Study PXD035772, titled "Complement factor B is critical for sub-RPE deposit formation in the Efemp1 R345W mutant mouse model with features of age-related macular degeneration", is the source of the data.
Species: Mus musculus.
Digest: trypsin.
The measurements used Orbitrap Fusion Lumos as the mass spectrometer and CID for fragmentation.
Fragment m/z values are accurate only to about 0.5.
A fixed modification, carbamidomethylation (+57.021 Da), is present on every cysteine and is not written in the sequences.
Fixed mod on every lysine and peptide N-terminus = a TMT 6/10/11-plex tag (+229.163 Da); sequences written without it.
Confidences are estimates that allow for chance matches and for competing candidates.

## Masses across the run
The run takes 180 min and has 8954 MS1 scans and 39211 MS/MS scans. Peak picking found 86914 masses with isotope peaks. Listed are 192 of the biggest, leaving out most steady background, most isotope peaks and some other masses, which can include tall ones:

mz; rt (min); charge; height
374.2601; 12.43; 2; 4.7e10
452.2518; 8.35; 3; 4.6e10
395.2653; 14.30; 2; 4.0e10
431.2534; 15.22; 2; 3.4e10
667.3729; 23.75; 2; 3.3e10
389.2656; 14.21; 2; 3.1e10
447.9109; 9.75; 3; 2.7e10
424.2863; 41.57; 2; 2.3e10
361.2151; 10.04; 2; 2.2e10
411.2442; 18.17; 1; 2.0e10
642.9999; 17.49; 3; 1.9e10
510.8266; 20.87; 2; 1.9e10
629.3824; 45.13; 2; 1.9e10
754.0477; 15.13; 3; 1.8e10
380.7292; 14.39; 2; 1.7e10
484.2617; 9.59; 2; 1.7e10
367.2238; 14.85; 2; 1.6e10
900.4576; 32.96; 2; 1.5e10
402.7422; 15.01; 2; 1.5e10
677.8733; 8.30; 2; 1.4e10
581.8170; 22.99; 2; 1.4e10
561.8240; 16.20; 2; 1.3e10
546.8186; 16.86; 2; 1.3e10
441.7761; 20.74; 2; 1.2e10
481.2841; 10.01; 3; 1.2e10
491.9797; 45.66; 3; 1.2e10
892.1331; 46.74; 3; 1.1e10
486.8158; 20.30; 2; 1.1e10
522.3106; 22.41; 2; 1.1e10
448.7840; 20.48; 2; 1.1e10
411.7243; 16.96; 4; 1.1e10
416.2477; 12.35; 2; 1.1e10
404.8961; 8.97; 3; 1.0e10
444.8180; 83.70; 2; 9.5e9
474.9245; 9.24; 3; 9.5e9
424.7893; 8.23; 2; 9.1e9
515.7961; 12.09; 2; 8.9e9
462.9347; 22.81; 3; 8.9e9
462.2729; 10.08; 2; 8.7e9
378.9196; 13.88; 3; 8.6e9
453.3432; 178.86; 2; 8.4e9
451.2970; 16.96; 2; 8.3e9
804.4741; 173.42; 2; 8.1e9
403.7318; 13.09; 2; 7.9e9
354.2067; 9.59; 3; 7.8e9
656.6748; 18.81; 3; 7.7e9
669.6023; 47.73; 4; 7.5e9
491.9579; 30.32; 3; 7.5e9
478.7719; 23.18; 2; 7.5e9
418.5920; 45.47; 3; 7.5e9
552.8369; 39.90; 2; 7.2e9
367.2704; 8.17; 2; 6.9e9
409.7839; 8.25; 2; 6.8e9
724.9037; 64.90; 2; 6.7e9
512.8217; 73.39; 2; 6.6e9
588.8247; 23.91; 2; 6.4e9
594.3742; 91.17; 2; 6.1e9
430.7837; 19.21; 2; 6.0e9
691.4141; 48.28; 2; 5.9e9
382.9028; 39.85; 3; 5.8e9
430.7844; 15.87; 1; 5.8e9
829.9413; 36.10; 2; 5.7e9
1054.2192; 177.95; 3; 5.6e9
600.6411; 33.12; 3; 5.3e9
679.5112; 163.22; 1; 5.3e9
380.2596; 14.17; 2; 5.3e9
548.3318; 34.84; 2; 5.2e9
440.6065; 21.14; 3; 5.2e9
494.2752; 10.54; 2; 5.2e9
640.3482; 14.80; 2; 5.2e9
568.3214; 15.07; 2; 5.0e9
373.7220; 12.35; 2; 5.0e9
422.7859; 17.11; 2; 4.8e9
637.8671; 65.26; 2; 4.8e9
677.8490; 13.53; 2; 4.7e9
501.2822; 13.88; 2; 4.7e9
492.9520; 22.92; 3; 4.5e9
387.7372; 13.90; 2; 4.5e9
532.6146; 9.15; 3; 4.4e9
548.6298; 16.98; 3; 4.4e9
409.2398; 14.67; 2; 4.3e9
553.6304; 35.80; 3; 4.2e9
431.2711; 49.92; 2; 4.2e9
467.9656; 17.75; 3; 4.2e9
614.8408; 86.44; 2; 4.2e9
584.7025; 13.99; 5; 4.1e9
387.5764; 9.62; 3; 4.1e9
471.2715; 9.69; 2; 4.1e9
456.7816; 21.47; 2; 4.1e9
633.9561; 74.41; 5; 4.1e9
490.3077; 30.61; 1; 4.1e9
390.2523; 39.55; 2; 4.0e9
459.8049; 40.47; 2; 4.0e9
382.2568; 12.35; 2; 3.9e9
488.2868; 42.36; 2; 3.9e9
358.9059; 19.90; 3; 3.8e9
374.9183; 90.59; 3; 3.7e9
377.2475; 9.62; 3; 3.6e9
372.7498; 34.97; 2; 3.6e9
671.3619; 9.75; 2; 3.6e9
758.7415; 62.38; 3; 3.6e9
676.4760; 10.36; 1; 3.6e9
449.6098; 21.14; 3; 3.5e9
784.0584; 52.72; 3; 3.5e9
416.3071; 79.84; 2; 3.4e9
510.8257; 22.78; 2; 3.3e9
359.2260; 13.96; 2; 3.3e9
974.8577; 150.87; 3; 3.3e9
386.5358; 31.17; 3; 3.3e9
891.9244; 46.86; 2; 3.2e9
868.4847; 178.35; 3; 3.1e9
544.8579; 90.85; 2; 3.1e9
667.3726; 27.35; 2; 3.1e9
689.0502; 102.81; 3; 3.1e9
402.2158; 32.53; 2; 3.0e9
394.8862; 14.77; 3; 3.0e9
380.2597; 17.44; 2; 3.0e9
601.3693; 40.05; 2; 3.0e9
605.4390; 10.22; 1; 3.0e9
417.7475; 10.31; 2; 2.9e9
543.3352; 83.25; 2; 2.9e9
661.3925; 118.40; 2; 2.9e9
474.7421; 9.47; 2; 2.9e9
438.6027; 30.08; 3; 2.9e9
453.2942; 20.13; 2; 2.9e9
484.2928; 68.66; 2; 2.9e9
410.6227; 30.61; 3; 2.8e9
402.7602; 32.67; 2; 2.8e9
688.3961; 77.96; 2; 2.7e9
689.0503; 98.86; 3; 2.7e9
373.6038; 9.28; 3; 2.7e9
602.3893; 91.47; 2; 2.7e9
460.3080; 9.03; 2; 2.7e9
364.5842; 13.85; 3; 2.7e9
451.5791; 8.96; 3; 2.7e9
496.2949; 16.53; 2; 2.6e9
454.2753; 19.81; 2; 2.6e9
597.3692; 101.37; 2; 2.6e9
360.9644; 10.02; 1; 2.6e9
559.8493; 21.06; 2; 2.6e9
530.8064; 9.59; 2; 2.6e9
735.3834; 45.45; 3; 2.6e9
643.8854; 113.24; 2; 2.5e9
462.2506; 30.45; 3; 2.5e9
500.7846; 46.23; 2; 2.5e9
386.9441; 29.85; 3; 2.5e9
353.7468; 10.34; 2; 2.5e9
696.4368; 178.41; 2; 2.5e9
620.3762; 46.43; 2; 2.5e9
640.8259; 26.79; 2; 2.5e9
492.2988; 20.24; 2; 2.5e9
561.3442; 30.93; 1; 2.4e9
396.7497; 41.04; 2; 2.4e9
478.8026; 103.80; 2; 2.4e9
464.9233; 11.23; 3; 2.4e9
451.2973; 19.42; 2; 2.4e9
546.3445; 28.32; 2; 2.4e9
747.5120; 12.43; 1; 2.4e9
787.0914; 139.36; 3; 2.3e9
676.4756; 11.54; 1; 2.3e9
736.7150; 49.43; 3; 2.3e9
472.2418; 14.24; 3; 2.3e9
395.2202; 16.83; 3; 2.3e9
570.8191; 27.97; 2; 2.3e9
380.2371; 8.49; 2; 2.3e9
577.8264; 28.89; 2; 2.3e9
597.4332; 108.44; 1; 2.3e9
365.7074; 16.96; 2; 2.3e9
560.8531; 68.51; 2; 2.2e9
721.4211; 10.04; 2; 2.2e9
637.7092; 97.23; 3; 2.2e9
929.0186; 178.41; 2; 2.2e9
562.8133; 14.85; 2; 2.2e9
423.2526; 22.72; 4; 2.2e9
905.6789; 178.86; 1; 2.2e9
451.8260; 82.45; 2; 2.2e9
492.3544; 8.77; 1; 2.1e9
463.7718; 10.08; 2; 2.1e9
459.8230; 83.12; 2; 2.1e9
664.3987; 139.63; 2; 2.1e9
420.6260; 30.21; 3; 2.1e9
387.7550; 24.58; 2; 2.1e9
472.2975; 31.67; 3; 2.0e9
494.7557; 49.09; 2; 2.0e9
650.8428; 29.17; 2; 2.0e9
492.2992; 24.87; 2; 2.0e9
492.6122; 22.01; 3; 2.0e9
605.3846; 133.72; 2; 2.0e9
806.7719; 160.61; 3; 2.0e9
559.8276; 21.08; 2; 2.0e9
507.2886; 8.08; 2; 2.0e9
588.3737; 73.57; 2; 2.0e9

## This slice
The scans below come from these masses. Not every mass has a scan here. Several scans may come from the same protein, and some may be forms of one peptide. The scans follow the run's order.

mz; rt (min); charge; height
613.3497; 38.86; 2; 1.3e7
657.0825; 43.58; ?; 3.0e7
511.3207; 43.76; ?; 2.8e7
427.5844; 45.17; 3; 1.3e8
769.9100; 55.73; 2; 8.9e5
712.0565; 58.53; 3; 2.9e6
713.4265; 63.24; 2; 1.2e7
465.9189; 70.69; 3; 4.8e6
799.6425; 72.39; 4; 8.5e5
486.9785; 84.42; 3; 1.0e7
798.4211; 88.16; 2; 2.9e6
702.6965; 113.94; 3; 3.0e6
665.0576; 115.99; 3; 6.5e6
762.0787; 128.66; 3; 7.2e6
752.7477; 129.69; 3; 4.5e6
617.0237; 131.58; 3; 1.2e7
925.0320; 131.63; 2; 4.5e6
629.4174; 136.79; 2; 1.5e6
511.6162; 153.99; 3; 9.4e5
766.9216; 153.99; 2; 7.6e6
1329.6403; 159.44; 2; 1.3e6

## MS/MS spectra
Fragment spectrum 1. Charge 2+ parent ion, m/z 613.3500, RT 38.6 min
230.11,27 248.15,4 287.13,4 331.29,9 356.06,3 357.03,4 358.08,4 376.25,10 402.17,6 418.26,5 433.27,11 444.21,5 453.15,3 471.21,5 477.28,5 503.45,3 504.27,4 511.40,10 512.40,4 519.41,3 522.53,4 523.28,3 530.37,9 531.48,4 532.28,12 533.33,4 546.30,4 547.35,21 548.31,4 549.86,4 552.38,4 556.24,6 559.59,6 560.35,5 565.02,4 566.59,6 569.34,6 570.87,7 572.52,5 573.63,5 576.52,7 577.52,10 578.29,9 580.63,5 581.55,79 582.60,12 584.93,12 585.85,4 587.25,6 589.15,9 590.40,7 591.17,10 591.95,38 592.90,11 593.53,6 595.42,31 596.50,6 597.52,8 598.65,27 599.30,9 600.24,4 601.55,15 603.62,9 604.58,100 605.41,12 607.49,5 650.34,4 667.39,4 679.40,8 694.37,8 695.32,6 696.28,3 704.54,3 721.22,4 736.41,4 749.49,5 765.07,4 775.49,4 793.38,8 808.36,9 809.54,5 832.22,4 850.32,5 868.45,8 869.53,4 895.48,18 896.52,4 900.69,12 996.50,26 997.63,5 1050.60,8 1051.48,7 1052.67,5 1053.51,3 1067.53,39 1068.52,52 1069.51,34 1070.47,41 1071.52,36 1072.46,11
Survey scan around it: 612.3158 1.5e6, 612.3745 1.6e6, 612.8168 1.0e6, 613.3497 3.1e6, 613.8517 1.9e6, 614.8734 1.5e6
Labelled peaks: y1 at 376.25; y2 at 433.27; y3 at 547.35; y4 at 694.37; y5 at 808.36; y6 at 895.48; b1 at 331.29; b2 at 418.26; b3 at 532.28; b4 at 679.40; b5 at 793.38; b6 at 850.32; y3-NH3 at 530.37; a3 at 504.27; p-H2O++ at 604.58; b3 isotope at 533.33; y3 isotope at 548.31; y5 isotope at 809.54; y6 isotope at 896.52
Best match: TSNFNGK
Confidence: 0.98

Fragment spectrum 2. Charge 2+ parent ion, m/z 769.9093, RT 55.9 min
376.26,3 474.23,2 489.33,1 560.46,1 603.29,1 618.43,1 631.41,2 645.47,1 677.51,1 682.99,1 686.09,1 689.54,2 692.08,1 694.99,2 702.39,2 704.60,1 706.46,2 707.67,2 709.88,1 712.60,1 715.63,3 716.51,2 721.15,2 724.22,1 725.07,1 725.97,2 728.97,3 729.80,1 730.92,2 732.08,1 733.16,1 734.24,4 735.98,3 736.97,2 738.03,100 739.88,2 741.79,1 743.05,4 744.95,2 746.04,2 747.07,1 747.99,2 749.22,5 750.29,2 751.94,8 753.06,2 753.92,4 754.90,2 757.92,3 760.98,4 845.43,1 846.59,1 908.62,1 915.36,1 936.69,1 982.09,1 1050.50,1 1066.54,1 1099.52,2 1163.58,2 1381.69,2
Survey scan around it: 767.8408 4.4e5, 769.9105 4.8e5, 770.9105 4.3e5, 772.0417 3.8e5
Labelled peaks: y1 at 376.26; p-H2O++ at 760.98
Best match: DEEM[Oxidation]SAAAIK
Confidence: 0.90

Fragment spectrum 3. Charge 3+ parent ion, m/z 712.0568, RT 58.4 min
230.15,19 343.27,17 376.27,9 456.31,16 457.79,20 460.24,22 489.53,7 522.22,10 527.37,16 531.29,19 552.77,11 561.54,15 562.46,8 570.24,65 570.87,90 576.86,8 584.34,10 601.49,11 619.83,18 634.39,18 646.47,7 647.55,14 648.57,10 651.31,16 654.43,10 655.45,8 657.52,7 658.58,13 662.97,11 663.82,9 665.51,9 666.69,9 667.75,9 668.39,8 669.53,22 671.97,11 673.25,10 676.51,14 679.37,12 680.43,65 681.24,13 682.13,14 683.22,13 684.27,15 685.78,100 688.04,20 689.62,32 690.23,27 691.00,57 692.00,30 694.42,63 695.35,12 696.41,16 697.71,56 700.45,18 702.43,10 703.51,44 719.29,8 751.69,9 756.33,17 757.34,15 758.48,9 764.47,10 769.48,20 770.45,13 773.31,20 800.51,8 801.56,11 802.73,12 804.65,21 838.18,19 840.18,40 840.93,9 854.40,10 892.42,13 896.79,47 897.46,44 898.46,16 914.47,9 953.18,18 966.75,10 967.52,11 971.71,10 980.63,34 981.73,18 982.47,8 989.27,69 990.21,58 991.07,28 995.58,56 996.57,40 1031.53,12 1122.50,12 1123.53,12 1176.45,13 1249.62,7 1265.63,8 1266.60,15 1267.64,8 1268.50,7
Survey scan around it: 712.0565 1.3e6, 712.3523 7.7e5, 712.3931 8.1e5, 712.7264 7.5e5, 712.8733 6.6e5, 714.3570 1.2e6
Labelled peaks: y4 at 460.24; y8 at 914.47; y10++ at 570.24; y15++ at 804.65; y16++ at 840.18; y17++ at 896.79; b1 at 343.27; b2 at 456.31; b3 at 527.37; b4 at 584.34; b6 at 769.48; b8 at 995.58; b14++ at 838.18; b17++ at 980.63; b6 isotope at 770.45; b8 isotope at 996.57
Best match: LIAGQGPEPQPSNRPTSR
Confidence: 0.98

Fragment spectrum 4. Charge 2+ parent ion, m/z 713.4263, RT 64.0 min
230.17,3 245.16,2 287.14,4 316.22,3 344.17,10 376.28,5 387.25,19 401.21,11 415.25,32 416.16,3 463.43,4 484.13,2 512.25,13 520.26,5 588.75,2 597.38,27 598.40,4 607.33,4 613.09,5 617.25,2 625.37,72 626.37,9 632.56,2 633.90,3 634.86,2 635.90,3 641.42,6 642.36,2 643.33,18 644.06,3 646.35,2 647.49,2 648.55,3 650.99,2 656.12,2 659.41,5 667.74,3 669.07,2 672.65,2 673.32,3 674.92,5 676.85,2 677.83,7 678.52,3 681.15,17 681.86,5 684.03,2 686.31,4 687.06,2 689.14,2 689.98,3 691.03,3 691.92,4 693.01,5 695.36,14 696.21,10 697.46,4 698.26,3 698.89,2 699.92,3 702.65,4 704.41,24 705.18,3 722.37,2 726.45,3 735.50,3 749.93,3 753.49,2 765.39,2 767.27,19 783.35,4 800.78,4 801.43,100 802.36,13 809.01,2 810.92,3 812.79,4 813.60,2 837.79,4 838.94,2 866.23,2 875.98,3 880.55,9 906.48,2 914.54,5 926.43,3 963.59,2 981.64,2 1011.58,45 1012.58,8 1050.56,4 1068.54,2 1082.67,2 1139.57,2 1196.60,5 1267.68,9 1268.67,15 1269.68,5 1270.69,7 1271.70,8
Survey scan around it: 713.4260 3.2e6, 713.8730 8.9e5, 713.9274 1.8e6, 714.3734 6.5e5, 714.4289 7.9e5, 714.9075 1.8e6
Labelled peaks: y1 at 376.28; y2 at 463.43; y3 at 520.26; y6 at 801.43; y6++ at 401.21; y7 at 914.54; y8 at 1011.58; y9 at 1082.67; b1 at 287.14; b2 at 344.17; b3 at 415.25; b4 at 512.25; b5 at 625.37; b6 at 722.37; b8 at 906.48; b9 at 963.59; b10 at 1050.56; y5-H2O at 686.31; y6-H2O at 783.35; a2 at 316.22; a3 at 387.25; a5 at 597.38; b3 isotope at 416.16; b5 isotope at 626.37; y6 isotope at 802.36; y8 isotope at 1012.58
Best match: GGAPLPPSGSK
Confidence: 0.99

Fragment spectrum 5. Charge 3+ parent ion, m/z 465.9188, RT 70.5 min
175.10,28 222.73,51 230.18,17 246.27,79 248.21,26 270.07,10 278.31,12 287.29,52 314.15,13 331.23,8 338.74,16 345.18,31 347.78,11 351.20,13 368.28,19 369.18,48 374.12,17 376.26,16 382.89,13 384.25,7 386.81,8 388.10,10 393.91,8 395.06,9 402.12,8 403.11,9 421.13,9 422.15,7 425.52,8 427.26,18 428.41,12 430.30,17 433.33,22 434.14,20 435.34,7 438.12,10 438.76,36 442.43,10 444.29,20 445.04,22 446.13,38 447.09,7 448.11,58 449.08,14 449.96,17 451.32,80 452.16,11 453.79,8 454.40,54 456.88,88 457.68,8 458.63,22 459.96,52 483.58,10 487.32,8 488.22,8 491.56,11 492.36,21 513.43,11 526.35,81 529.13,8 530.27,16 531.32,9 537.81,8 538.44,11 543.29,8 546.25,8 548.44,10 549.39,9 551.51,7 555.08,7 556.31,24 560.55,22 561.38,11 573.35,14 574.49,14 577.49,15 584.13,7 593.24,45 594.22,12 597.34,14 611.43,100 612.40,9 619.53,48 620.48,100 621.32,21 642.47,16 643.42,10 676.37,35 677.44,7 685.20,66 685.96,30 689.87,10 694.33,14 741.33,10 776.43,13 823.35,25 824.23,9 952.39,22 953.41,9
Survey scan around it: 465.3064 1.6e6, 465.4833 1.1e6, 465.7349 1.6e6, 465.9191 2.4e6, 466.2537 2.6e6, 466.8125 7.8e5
Labelled peaks: y1 at 175.10; y2 at 331.23; y3 at 444.29; y3++ at 222.73; y4 at 573.35; y4++ at 287.29; y6++ at 402.12; y8++ at 526.35; b1 at 345.18; b2 at 446.13; b3 at 593.24; b4 at 694.33; b4++ at 347.78; b5 at 823.35; b6 at 952.39; b8++ at 611.43; y2-NH3 at 314.15; y3-NH3 at 427.26; p-H2O+++ at 459.96; b2 isotope at 447.09; b3 isotope at 594.22; b5 isotope at 824.23; b6 isotope at 953.41
Best match: DTFTEELRR
Confidence: 0.99

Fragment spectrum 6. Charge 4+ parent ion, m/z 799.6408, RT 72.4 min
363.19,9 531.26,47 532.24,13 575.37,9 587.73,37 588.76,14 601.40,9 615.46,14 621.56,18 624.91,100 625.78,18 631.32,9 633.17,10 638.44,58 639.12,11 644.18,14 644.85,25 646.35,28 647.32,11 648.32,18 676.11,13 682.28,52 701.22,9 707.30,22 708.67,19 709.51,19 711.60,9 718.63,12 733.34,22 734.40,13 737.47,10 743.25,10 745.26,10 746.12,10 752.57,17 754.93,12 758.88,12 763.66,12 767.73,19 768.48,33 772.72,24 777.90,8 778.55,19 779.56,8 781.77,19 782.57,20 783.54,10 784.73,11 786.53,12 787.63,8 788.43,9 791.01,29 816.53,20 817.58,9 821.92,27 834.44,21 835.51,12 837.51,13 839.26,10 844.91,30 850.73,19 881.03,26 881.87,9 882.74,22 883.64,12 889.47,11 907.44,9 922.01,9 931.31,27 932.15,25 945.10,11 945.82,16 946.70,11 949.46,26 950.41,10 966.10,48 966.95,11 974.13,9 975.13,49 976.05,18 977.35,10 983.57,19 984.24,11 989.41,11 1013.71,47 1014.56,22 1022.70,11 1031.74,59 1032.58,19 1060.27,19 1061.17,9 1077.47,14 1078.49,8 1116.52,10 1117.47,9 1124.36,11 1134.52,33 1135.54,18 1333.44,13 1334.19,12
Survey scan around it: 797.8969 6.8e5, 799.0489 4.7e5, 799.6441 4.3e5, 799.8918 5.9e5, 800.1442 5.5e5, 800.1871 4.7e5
Labelled peaks: y3 at 363.19; y5 at 531.26; y6 at 646.35; y7 at 733.34; y8 at 834.44; y9 at 949.46; y10 at 1077.47; y11 at 1134.52; y14++ at 718.63; b6++ at 575.37; b7++ at 624.91; b10++ at 752.57; b12++ at 881.03; b14++ at 975.13; b15++ at 1031.74; b16++ at 1060.27; b17++ at 1124.36; b21++ at 1333.44; y11-H2O at 1116.52; y5 isotope at 532.24; y6 isotope at 647.32; y7 isotope at 734.40; y8 isotope at 835.51; y9 isotope at 950.41; y10 isotope at 1078.49; y11 isotope at 1135.54
Best match: GKEESCVPASQETSLGQDTSDPASTR
Confidence: 0.99

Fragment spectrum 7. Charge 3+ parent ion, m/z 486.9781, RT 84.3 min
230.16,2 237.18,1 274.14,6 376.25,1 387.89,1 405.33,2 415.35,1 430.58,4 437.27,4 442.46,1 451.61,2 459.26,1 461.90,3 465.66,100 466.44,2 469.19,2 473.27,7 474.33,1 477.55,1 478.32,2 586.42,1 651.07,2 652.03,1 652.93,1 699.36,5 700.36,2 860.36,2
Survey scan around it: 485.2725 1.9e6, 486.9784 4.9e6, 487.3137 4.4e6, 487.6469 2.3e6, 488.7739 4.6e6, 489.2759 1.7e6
Labelled peaks: y2 at 473.27; b5++ at 437.27; y2 isotope at 474.33
Best match: RM[Oxidation]QLVLPK
Confidence: 0.90

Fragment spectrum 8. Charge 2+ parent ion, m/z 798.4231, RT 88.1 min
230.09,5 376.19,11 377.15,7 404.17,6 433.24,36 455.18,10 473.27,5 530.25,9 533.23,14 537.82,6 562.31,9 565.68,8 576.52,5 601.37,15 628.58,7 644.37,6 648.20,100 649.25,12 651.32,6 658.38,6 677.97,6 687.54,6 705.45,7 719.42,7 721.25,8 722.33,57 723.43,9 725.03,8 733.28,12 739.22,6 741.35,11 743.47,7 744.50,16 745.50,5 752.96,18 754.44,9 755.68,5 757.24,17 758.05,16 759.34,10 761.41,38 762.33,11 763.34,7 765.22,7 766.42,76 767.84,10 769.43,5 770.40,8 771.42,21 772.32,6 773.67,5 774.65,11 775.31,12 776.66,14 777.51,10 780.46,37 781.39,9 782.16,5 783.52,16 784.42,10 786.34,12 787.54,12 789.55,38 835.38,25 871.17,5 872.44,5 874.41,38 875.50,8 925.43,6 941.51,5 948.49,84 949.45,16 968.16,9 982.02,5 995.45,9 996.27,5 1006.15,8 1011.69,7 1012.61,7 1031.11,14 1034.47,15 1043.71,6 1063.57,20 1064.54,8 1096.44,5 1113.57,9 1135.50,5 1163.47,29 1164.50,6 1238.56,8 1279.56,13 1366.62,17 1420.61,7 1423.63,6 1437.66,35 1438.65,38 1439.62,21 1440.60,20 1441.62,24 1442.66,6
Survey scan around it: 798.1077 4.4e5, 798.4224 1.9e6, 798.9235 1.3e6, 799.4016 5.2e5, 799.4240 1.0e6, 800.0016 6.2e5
Labelled peaks: y2 at 433.24; y3 at 562.31; y4 at 722.33; y5 at 835.38; y6 at 948.49; y7 at 1063.57; y9 at 1279.56; b2 at 404.17; b3 at 533.23; b4 at 648.20; b5 at 761.41; b6 at 874.41; b7 at 1034.47; b8 at 1163.47; b5-H2O at 743.47; a8 at 1135.50; y1 or a2 at 376.19; p-H2O++ at 789.55; b4 isotope at 649.25; y4 isotope at 723.43; b5 isotope at 762.33; b6 isotope at 875.50; y6 isotope at 949.45; y7 isotope at 1064.54; b8 isotope at 1164.50
Best match: SSEDLICEGK
Confidence: 0.99

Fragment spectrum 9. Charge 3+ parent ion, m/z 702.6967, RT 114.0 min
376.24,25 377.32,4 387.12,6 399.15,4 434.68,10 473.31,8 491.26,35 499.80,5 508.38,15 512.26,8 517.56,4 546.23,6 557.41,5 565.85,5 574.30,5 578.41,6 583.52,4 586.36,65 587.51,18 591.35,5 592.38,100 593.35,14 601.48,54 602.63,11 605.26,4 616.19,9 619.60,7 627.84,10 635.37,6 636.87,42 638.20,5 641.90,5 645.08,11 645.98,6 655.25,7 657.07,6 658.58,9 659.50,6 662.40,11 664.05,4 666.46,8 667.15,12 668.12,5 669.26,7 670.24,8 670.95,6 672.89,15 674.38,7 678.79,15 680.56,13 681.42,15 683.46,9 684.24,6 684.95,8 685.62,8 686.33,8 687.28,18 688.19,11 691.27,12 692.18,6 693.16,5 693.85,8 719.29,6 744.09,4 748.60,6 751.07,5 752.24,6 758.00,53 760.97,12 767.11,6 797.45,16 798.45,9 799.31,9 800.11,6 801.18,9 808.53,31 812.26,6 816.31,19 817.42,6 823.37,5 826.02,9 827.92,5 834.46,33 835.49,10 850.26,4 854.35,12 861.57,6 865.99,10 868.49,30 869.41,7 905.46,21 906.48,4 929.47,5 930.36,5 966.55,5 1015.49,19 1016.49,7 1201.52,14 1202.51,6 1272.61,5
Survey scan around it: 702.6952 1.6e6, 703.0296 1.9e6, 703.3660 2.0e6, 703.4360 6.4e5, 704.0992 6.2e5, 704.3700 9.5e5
Labelled peaks: y1 at 376.24; y2 at 491.26; y3 at 592.38; y5 at 834.46; y6 at 905.46; y12++ at 760.97; b3 at 586.36; b4 at 683.46; b5 at 797.45; b6 at 868.49; b7 at 1015.49; b7++ at 508.38; b9 at 1201.52; b9++ at 601.48; b10 at 1272.61; b10++ at 636.87; b12++ at 758.00; b13++ at 808.53; y3-H2O at 574.30; b10-H2O++ at 627.84; b14++ or y14-H2O++ at 865.99; y1 isotope at 377.32; b3 isotope at 587.51; y3 isotope at 593.35; b5 isotope at 798.45; y5 isotope at 835.49; b6 isotope at 869.41; y6 isotope at 906.48; b7 isotope at 1016.49; b9 isotope at 1202.51
Best match: QDLPNAM[Oxidation]N[Deamidated]AAEITDK
Confidence: 0.98

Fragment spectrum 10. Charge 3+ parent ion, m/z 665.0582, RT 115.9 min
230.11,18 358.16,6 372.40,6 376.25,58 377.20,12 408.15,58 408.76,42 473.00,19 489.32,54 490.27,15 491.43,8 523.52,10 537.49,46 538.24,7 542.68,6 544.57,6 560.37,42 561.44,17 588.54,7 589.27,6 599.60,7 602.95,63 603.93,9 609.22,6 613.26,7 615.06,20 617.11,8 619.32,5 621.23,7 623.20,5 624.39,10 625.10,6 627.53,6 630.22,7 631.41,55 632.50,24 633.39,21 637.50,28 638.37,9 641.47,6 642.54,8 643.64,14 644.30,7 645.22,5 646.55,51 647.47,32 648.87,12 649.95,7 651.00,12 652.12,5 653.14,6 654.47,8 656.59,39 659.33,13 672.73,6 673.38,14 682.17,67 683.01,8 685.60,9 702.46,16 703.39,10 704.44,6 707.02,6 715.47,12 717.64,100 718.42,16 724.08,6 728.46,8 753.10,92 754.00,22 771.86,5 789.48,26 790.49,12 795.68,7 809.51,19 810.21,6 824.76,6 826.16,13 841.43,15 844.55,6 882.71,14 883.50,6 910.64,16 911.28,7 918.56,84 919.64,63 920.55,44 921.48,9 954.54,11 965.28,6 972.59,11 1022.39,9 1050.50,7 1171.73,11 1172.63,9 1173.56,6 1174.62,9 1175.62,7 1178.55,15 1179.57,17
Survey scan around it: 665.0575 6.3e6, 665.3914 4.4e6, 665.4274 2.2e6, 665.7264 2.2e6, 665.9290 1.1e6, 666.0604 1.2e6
Labelled peaks: y1 at 376.25; y2 at 489.32; y3 at 560.37; y4 at 631.41; y5 at 702.46; y6 at 789.48; y9 at 1178.55; y11++ at 826.16; b3++ at 408.15; b4++ at 473.00; b5++ at 537.49; b6++ at 602.95; b7++ at 646.55; b8++ at 682.17; b9++ at 717.64; b10++ at 753.10; b11++ at 809.51; b7-H2O++ at 637.50; p-H2O+++ at 659.33; y1 isotope at 377.20; y2 isotope at 490.27; y3 isotope at 561.44; y4 isotope at 632.50; y6 isotope at 790.49
Best match: LKDEEMSAAAIK
Confidence: 0.99

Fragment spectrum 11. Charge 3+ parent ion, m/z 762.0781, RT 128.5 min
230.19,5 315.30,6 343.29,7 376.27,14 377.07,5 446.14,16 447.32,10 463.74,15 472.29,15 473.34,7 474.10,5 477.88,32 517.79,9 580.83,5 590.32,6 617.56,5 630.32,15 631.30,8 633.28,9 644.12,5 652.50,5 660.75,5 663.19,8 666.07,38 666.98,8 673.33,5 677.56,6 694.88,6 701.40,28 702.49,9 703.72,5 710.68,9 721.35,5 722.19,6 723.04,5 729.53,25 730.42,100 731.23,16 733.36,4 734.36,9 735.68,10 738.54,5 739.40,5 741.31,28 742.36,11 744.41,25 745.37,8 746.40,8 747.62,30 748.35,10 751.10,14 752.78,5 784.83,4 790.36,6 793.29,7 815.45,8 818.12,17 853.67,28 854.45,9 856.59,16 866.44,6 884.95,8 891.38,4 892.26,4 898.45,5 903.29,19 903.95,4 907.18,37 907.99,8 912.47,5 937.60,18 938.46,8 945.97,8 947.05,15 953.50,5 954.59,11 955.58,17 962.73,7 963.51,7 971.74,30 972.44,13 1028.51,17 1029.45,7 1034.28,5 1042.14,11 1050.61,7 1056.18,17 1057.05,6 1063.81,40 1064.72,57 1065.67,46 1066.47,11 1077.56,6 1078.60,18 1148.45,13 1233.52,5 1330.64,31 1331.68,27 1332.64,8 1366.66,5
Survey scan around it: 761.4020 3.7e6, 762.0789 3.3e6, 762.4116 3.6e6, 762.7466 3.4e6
Labelled peaks: y11 at 1233.52; y11++ at 617.56; y12 at 1330.64; y12++ at 666.07; y16++ at 856.59; y17++ at 907.18; y18++ at 971.74; b1 at 343.29; b2 at 472.29; b4 at 630.32; b5 at 701.40; b7 at 954.59; b7++ at 477.88; b12++ at 710.68; b14++ at 818.12; b15++ at 853.67; b16++ at 903.29; y5-NH3 at 633.28; y6-H2O at 746.40; a1 at 315.30; b7-NH3 or b17-H2O++ at 937.60; b4 isotope at 631.30; b5 isotope at 702.49; y12 isotope at 1331.68
Best match: LETGAPRPPATVTNAVSW[Dioxidation]R
Confidence: 0.85

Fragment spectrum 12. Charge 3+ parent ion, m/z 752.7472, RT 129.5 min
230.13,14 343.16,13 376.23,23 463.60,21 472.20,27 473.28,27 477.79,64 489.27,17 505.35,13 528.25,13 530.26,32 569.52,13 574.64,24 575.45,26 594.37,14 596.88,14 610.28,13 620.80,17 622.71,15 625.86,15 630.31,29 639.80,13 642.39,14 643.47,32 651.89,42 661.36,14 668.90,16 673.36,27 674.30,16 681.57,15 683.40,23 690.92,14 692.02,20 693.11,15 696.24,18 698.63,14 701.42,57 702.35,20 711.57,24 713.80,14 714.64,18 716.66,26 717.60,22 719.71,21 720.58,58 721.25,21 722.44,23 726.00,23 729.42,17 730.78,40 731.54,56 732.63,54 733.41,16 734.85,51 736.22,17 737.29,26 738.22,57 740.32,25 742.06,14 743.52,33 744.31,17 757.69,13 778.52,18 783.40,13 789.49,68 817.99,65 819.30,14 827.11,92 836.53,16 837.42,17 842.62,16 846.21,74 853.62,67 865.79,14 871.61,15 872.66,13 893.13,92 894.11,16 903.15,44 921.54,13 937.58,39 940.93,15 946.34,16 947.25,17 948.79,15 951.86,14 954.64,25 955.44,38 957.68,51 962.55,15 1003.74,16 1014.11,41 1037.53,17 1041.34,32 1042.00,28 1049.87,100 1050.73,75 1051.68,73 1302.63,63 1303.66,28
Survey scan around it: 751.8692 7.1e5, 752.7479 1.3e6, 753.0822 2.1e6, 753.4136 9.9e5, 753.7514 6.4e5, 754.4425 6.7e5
Compared with scan 11, this peptide measures about 27.99 Da lighter. The peaks in common include scan 11's b2, b4, b5, b7, b7++, b14++, b15++ and b16++. Shifted by that mass, divided by the ion's charge: that scan's y12 to 1302.63, y12++ to 651.89, y16++ to 842.62, y17++ to 893.13, y18++ to 957.68.
Labelled peaks: y6 at 736.22; y7 at 837.42; y9 at 1037.53; y12 at 1302.63; y12++ at 651.89; y14++ at 778.52; y16++ at 842.62; y17++ at 893.13; y18++ at 957.68; b1 at 343.16; b2 at 472.20; b4 at 630.31; b5 at 701.42; b7 at 954.64; b7++ at 477.79; b10++ at 610.28; b14++ at 817.99; b15++ at 853.62; b16++ at 903.15; b18++ at 1041.34; b5-H2O at 683.40; b17-H2O++ or b7-NH3 at 937.58; b5 isotope at 702.35; y12 isotope at 1303.66
Best match: LETGAPRPPATVTNAVSW[Trp->Kynurenin]R
Confidence: 0.85

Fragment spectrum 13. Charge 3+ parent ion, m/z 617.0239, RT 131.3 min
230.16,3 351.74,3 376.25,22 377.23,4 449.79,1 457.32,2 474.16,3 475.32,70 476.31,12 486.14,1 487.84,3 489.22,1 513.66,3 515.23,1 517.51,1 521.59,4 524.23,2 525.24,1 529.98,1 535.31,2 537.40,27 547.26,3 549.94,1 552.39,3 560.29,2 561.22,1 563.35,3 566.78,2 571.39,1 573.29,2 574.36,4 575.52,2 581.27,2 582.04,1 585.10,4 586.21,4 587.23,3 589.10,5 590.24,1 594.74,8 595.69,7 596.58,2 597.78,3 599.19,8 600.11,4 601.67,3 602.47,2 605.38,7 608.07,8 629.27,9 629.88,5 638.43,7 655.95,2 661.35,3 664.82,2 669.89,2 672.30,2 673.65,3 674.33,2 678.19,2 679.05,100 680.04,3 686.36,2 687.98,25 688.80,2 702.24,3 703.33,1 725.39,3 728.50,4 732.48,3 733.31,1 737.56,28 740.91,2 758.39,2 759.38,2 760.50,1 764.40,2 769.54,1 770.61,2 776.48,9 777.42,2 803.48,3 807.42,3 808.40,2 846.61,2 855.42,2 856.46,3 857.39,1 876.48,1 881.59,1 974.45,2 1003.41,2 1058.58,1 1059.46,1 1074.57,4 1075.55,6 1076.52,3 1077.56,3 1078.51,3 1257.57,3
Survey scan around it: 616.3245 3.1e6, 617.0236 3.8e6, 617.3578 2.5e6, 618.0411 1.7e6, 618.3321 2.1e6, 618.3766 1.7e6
Labelled peaks: y1 at 376.25; y2 at 475.32; y3 at 574.36; y4 at 661.35; y5 at 776.48; b4 at 732.48; b5 at 803.48; b7++ at 487.84; b8++ at 537.40; b10++ at 638.43; b11++ at 687.98; b10-H2O at 1257.57; b10-H2O++ at 629.27; b11-H2O++ at 679.05; b12++ or y12-H2O++ at 737.56; y1 isotope at 377.23; y2 isotope at 476.31; y3 isotope at 575.52; b4 isotope at 733.31; y5 isotope at 777.42
Best match: QQVFAGNVDSVVK
Confidence: 0.99

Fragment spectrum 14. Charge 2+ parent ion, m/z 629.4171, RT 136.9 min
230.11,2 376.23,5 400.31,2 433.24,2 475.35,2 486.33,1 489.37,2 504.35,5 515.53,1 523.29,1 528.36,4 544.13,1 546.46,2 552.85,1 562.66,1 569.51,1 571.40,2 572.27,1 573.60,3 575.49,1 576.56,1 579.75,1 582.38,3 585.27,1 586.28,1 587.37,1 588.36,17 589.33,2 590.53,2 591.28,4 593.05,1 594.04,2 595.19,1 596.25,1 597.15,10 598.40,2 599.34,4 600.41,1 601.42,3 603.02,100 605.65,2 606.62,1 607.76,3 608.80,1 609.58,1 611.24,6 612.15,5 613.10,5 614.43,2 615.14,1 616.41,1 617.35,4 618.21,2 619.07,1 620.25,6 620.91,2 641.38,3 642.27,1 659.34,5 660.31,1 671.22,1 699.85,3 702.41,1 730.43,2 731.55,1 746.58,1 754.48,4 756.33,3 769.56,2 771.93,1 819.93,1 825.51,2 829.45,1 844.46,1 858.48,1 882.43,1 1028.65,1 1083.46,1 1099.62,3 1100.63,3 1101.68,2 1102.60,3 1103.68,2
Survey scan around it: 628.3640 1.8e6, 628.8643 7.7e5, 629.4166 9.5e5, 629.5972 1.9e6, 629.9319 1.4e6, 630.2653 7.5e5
Labelled peaks: y1 at 376.23; y3 at 504.35; y4 at 617.35; y5 at 730.43; b3 at 528.36; b4 at 641.38; b5 at 754.48; y4-H2O at 599.34; y4 isotope at 618.21; b4 isotope at 642.27; y5 isotope at 731.55
Best match: GLQLIAGK
Confidence: 0.85

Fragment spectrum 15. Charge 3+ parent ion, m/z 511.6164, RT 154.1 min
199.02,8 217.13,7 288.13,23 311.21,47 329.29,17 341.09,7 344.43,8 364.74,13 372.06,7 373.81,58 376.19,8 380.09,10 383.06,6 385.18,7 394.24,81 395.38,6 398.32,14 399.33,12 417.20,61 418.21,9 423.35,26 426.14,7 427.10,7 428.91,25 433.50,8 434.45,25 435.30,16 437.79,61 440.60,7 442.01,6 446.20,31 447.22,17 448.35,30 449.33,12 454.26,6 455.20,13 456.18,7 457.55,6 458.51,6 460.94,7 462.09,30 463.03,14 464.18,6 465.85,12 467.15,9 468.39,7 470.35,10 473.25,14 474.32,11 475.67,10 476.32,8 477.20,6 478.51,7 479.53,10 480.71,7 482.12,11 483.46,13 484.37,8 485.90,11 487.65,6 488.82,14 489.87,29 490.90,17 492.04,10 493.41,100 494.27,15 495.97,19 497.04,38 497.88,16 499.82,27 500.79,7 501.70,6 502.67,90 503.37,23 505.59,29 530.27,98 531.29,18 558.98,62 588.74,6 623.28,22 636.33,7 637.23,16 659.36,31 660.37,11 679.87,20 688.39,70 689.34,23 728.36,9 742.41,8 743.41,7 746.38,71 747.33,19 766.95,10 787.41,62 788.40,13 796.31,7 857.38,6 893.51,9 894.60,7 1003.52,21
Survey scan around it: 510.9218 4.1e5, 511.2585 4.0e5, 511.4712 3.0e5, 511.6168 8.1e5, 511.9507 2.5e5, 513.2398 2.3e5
Labelled peaks: y2 at 288.13; y3 at 417.20; y4 at 530.27; y5 at 659.36; y6 at 746.38; y6++ at 373.81; y7++ at 423.35; y8++ at 487.65; b4 at 688.39; b5 at 787.41; b5++ at 394.24; b6++ at 437.79; b7 at 1003.52; b7++ at 502.67; b8++ at 558.98; b9++ at 623.28; b10++ at 679.87; b5-H2O++ at 385.18; b7-H2O++ at 493.41; p-H2O+++ at 505.59; y3 isotope at 418.21; y5 isotope at 660.37; b4 isotope at 689.34; y6 isotope at 747.33; b5 isotope at 788.40
Best match: LSEEVSELELR
Confidence: 0.99

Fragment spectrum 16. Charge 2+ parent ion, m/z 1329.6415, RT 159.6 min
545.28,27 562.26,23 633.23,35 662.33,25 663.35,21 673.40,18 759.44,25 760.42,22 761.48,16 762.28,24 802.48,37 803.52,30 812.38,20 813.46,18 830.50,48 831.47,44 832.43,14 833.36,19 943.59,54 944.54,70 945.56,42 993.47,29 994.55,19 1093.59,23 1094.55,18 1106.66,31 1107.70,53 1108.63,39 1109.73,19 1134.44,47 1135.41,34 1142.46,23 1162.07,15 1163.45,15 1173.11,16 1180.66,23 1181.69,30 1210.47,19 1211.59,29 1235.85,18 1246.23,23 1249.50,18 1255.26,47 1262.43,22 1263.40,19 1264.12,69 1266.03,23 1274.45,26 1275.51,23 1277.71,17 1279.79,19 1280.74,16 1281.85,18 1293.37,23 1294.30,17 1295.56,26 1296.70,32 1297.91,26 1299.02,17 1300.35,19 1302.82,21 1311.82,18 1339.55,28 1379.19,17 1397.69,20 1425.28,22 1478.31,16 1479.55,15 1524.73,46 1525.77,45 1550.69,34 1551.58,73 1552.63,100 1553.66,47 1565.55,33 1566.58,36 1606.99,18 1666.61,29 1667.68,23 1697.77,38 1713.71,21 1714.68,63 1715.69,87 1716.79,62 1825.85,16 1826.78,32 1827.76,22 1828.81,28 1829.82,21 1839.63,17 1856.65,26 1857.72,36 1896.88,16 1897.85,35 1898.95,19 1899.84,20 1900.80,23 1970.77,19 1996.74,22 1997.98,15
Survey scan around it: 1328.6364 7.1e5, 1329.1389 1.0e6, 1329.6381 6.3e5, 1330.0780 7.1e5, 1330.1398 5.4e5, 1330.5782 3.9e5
Labelled peaks: none
Best match: not identified

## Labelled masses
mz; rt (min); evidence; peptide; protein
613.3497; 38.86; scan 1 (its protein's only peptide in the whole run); TSNFNGK; Nemf (rests on one peptide)
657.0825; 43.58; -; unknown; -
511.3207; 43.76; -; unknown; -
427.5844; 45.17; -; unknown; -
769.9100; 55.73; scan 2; DEEM[Oxidation]SAAAIK; Rock2
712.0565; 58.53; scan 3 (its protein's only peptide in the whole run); LIAGQGPEPQPSNRPTSR; Crybg2 (rests on one peptide)
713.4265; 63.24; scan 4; GGAPLPPSGSK; Slc32a1
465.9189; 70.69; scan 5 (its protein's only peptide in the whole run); DTFTEELRR; Ncbp2as2 (rests on one peptide)
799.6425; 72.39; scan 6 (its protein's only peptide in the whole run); GKEESCVPASQETSLGQDTSDPASTR; Akap1 (rests on one peptide)
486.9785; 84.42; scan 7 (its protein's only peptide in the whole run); RM[Oxidation]QLVLPK; Serpine2 (rests on one peptide)
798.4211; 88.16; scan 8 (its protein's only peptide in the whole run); SSEDLICEGK; Mblac1 (rests on one peptide)
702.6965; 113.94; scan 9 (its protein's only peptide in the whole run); QDLPNAM[Oxidation]N[Deamidated]AAEITDK; Arf1 (or a close relative) (rests on one peptide)
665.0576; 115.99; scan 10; LKDEEMSAAAIK; Rock2
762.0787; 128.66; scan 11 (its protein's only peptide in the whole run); LETGAPRPPATVTNAVSW[Dioxidation]R; Ap1m1 (rests on one peptide)
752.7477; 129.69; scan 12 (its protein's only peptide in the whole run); LETGAPRPPATVTNAVSW[Trp->Kynurenin]R; Ap1m1 (rests on one peptide)
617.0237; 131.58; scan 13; QQVFAGNVDSVVK; Iqgap2
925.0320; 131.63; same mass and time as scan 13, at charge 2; QQVFAGNVDSVVK; Iqgap2
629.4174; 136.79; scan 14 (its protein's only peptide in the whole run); GLQLIAGK; Apaf1 (rests on one peptide)
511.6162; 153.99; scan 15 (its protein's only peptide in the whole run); LSEEVSELELR; Casp8 (rests on one peptide)
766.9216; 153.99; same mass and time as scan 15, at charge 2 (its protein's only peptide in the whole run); LSEEVSELELR; Casp8 (rests on one peptide)
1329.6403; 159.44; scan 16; unknown; -

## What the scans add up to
- Scans 2 and 10: 2 peptides of Rho-associated protein kinase 2 (Rock2, P70336). These scans cover residues 1006-1017 of its 1388 residues.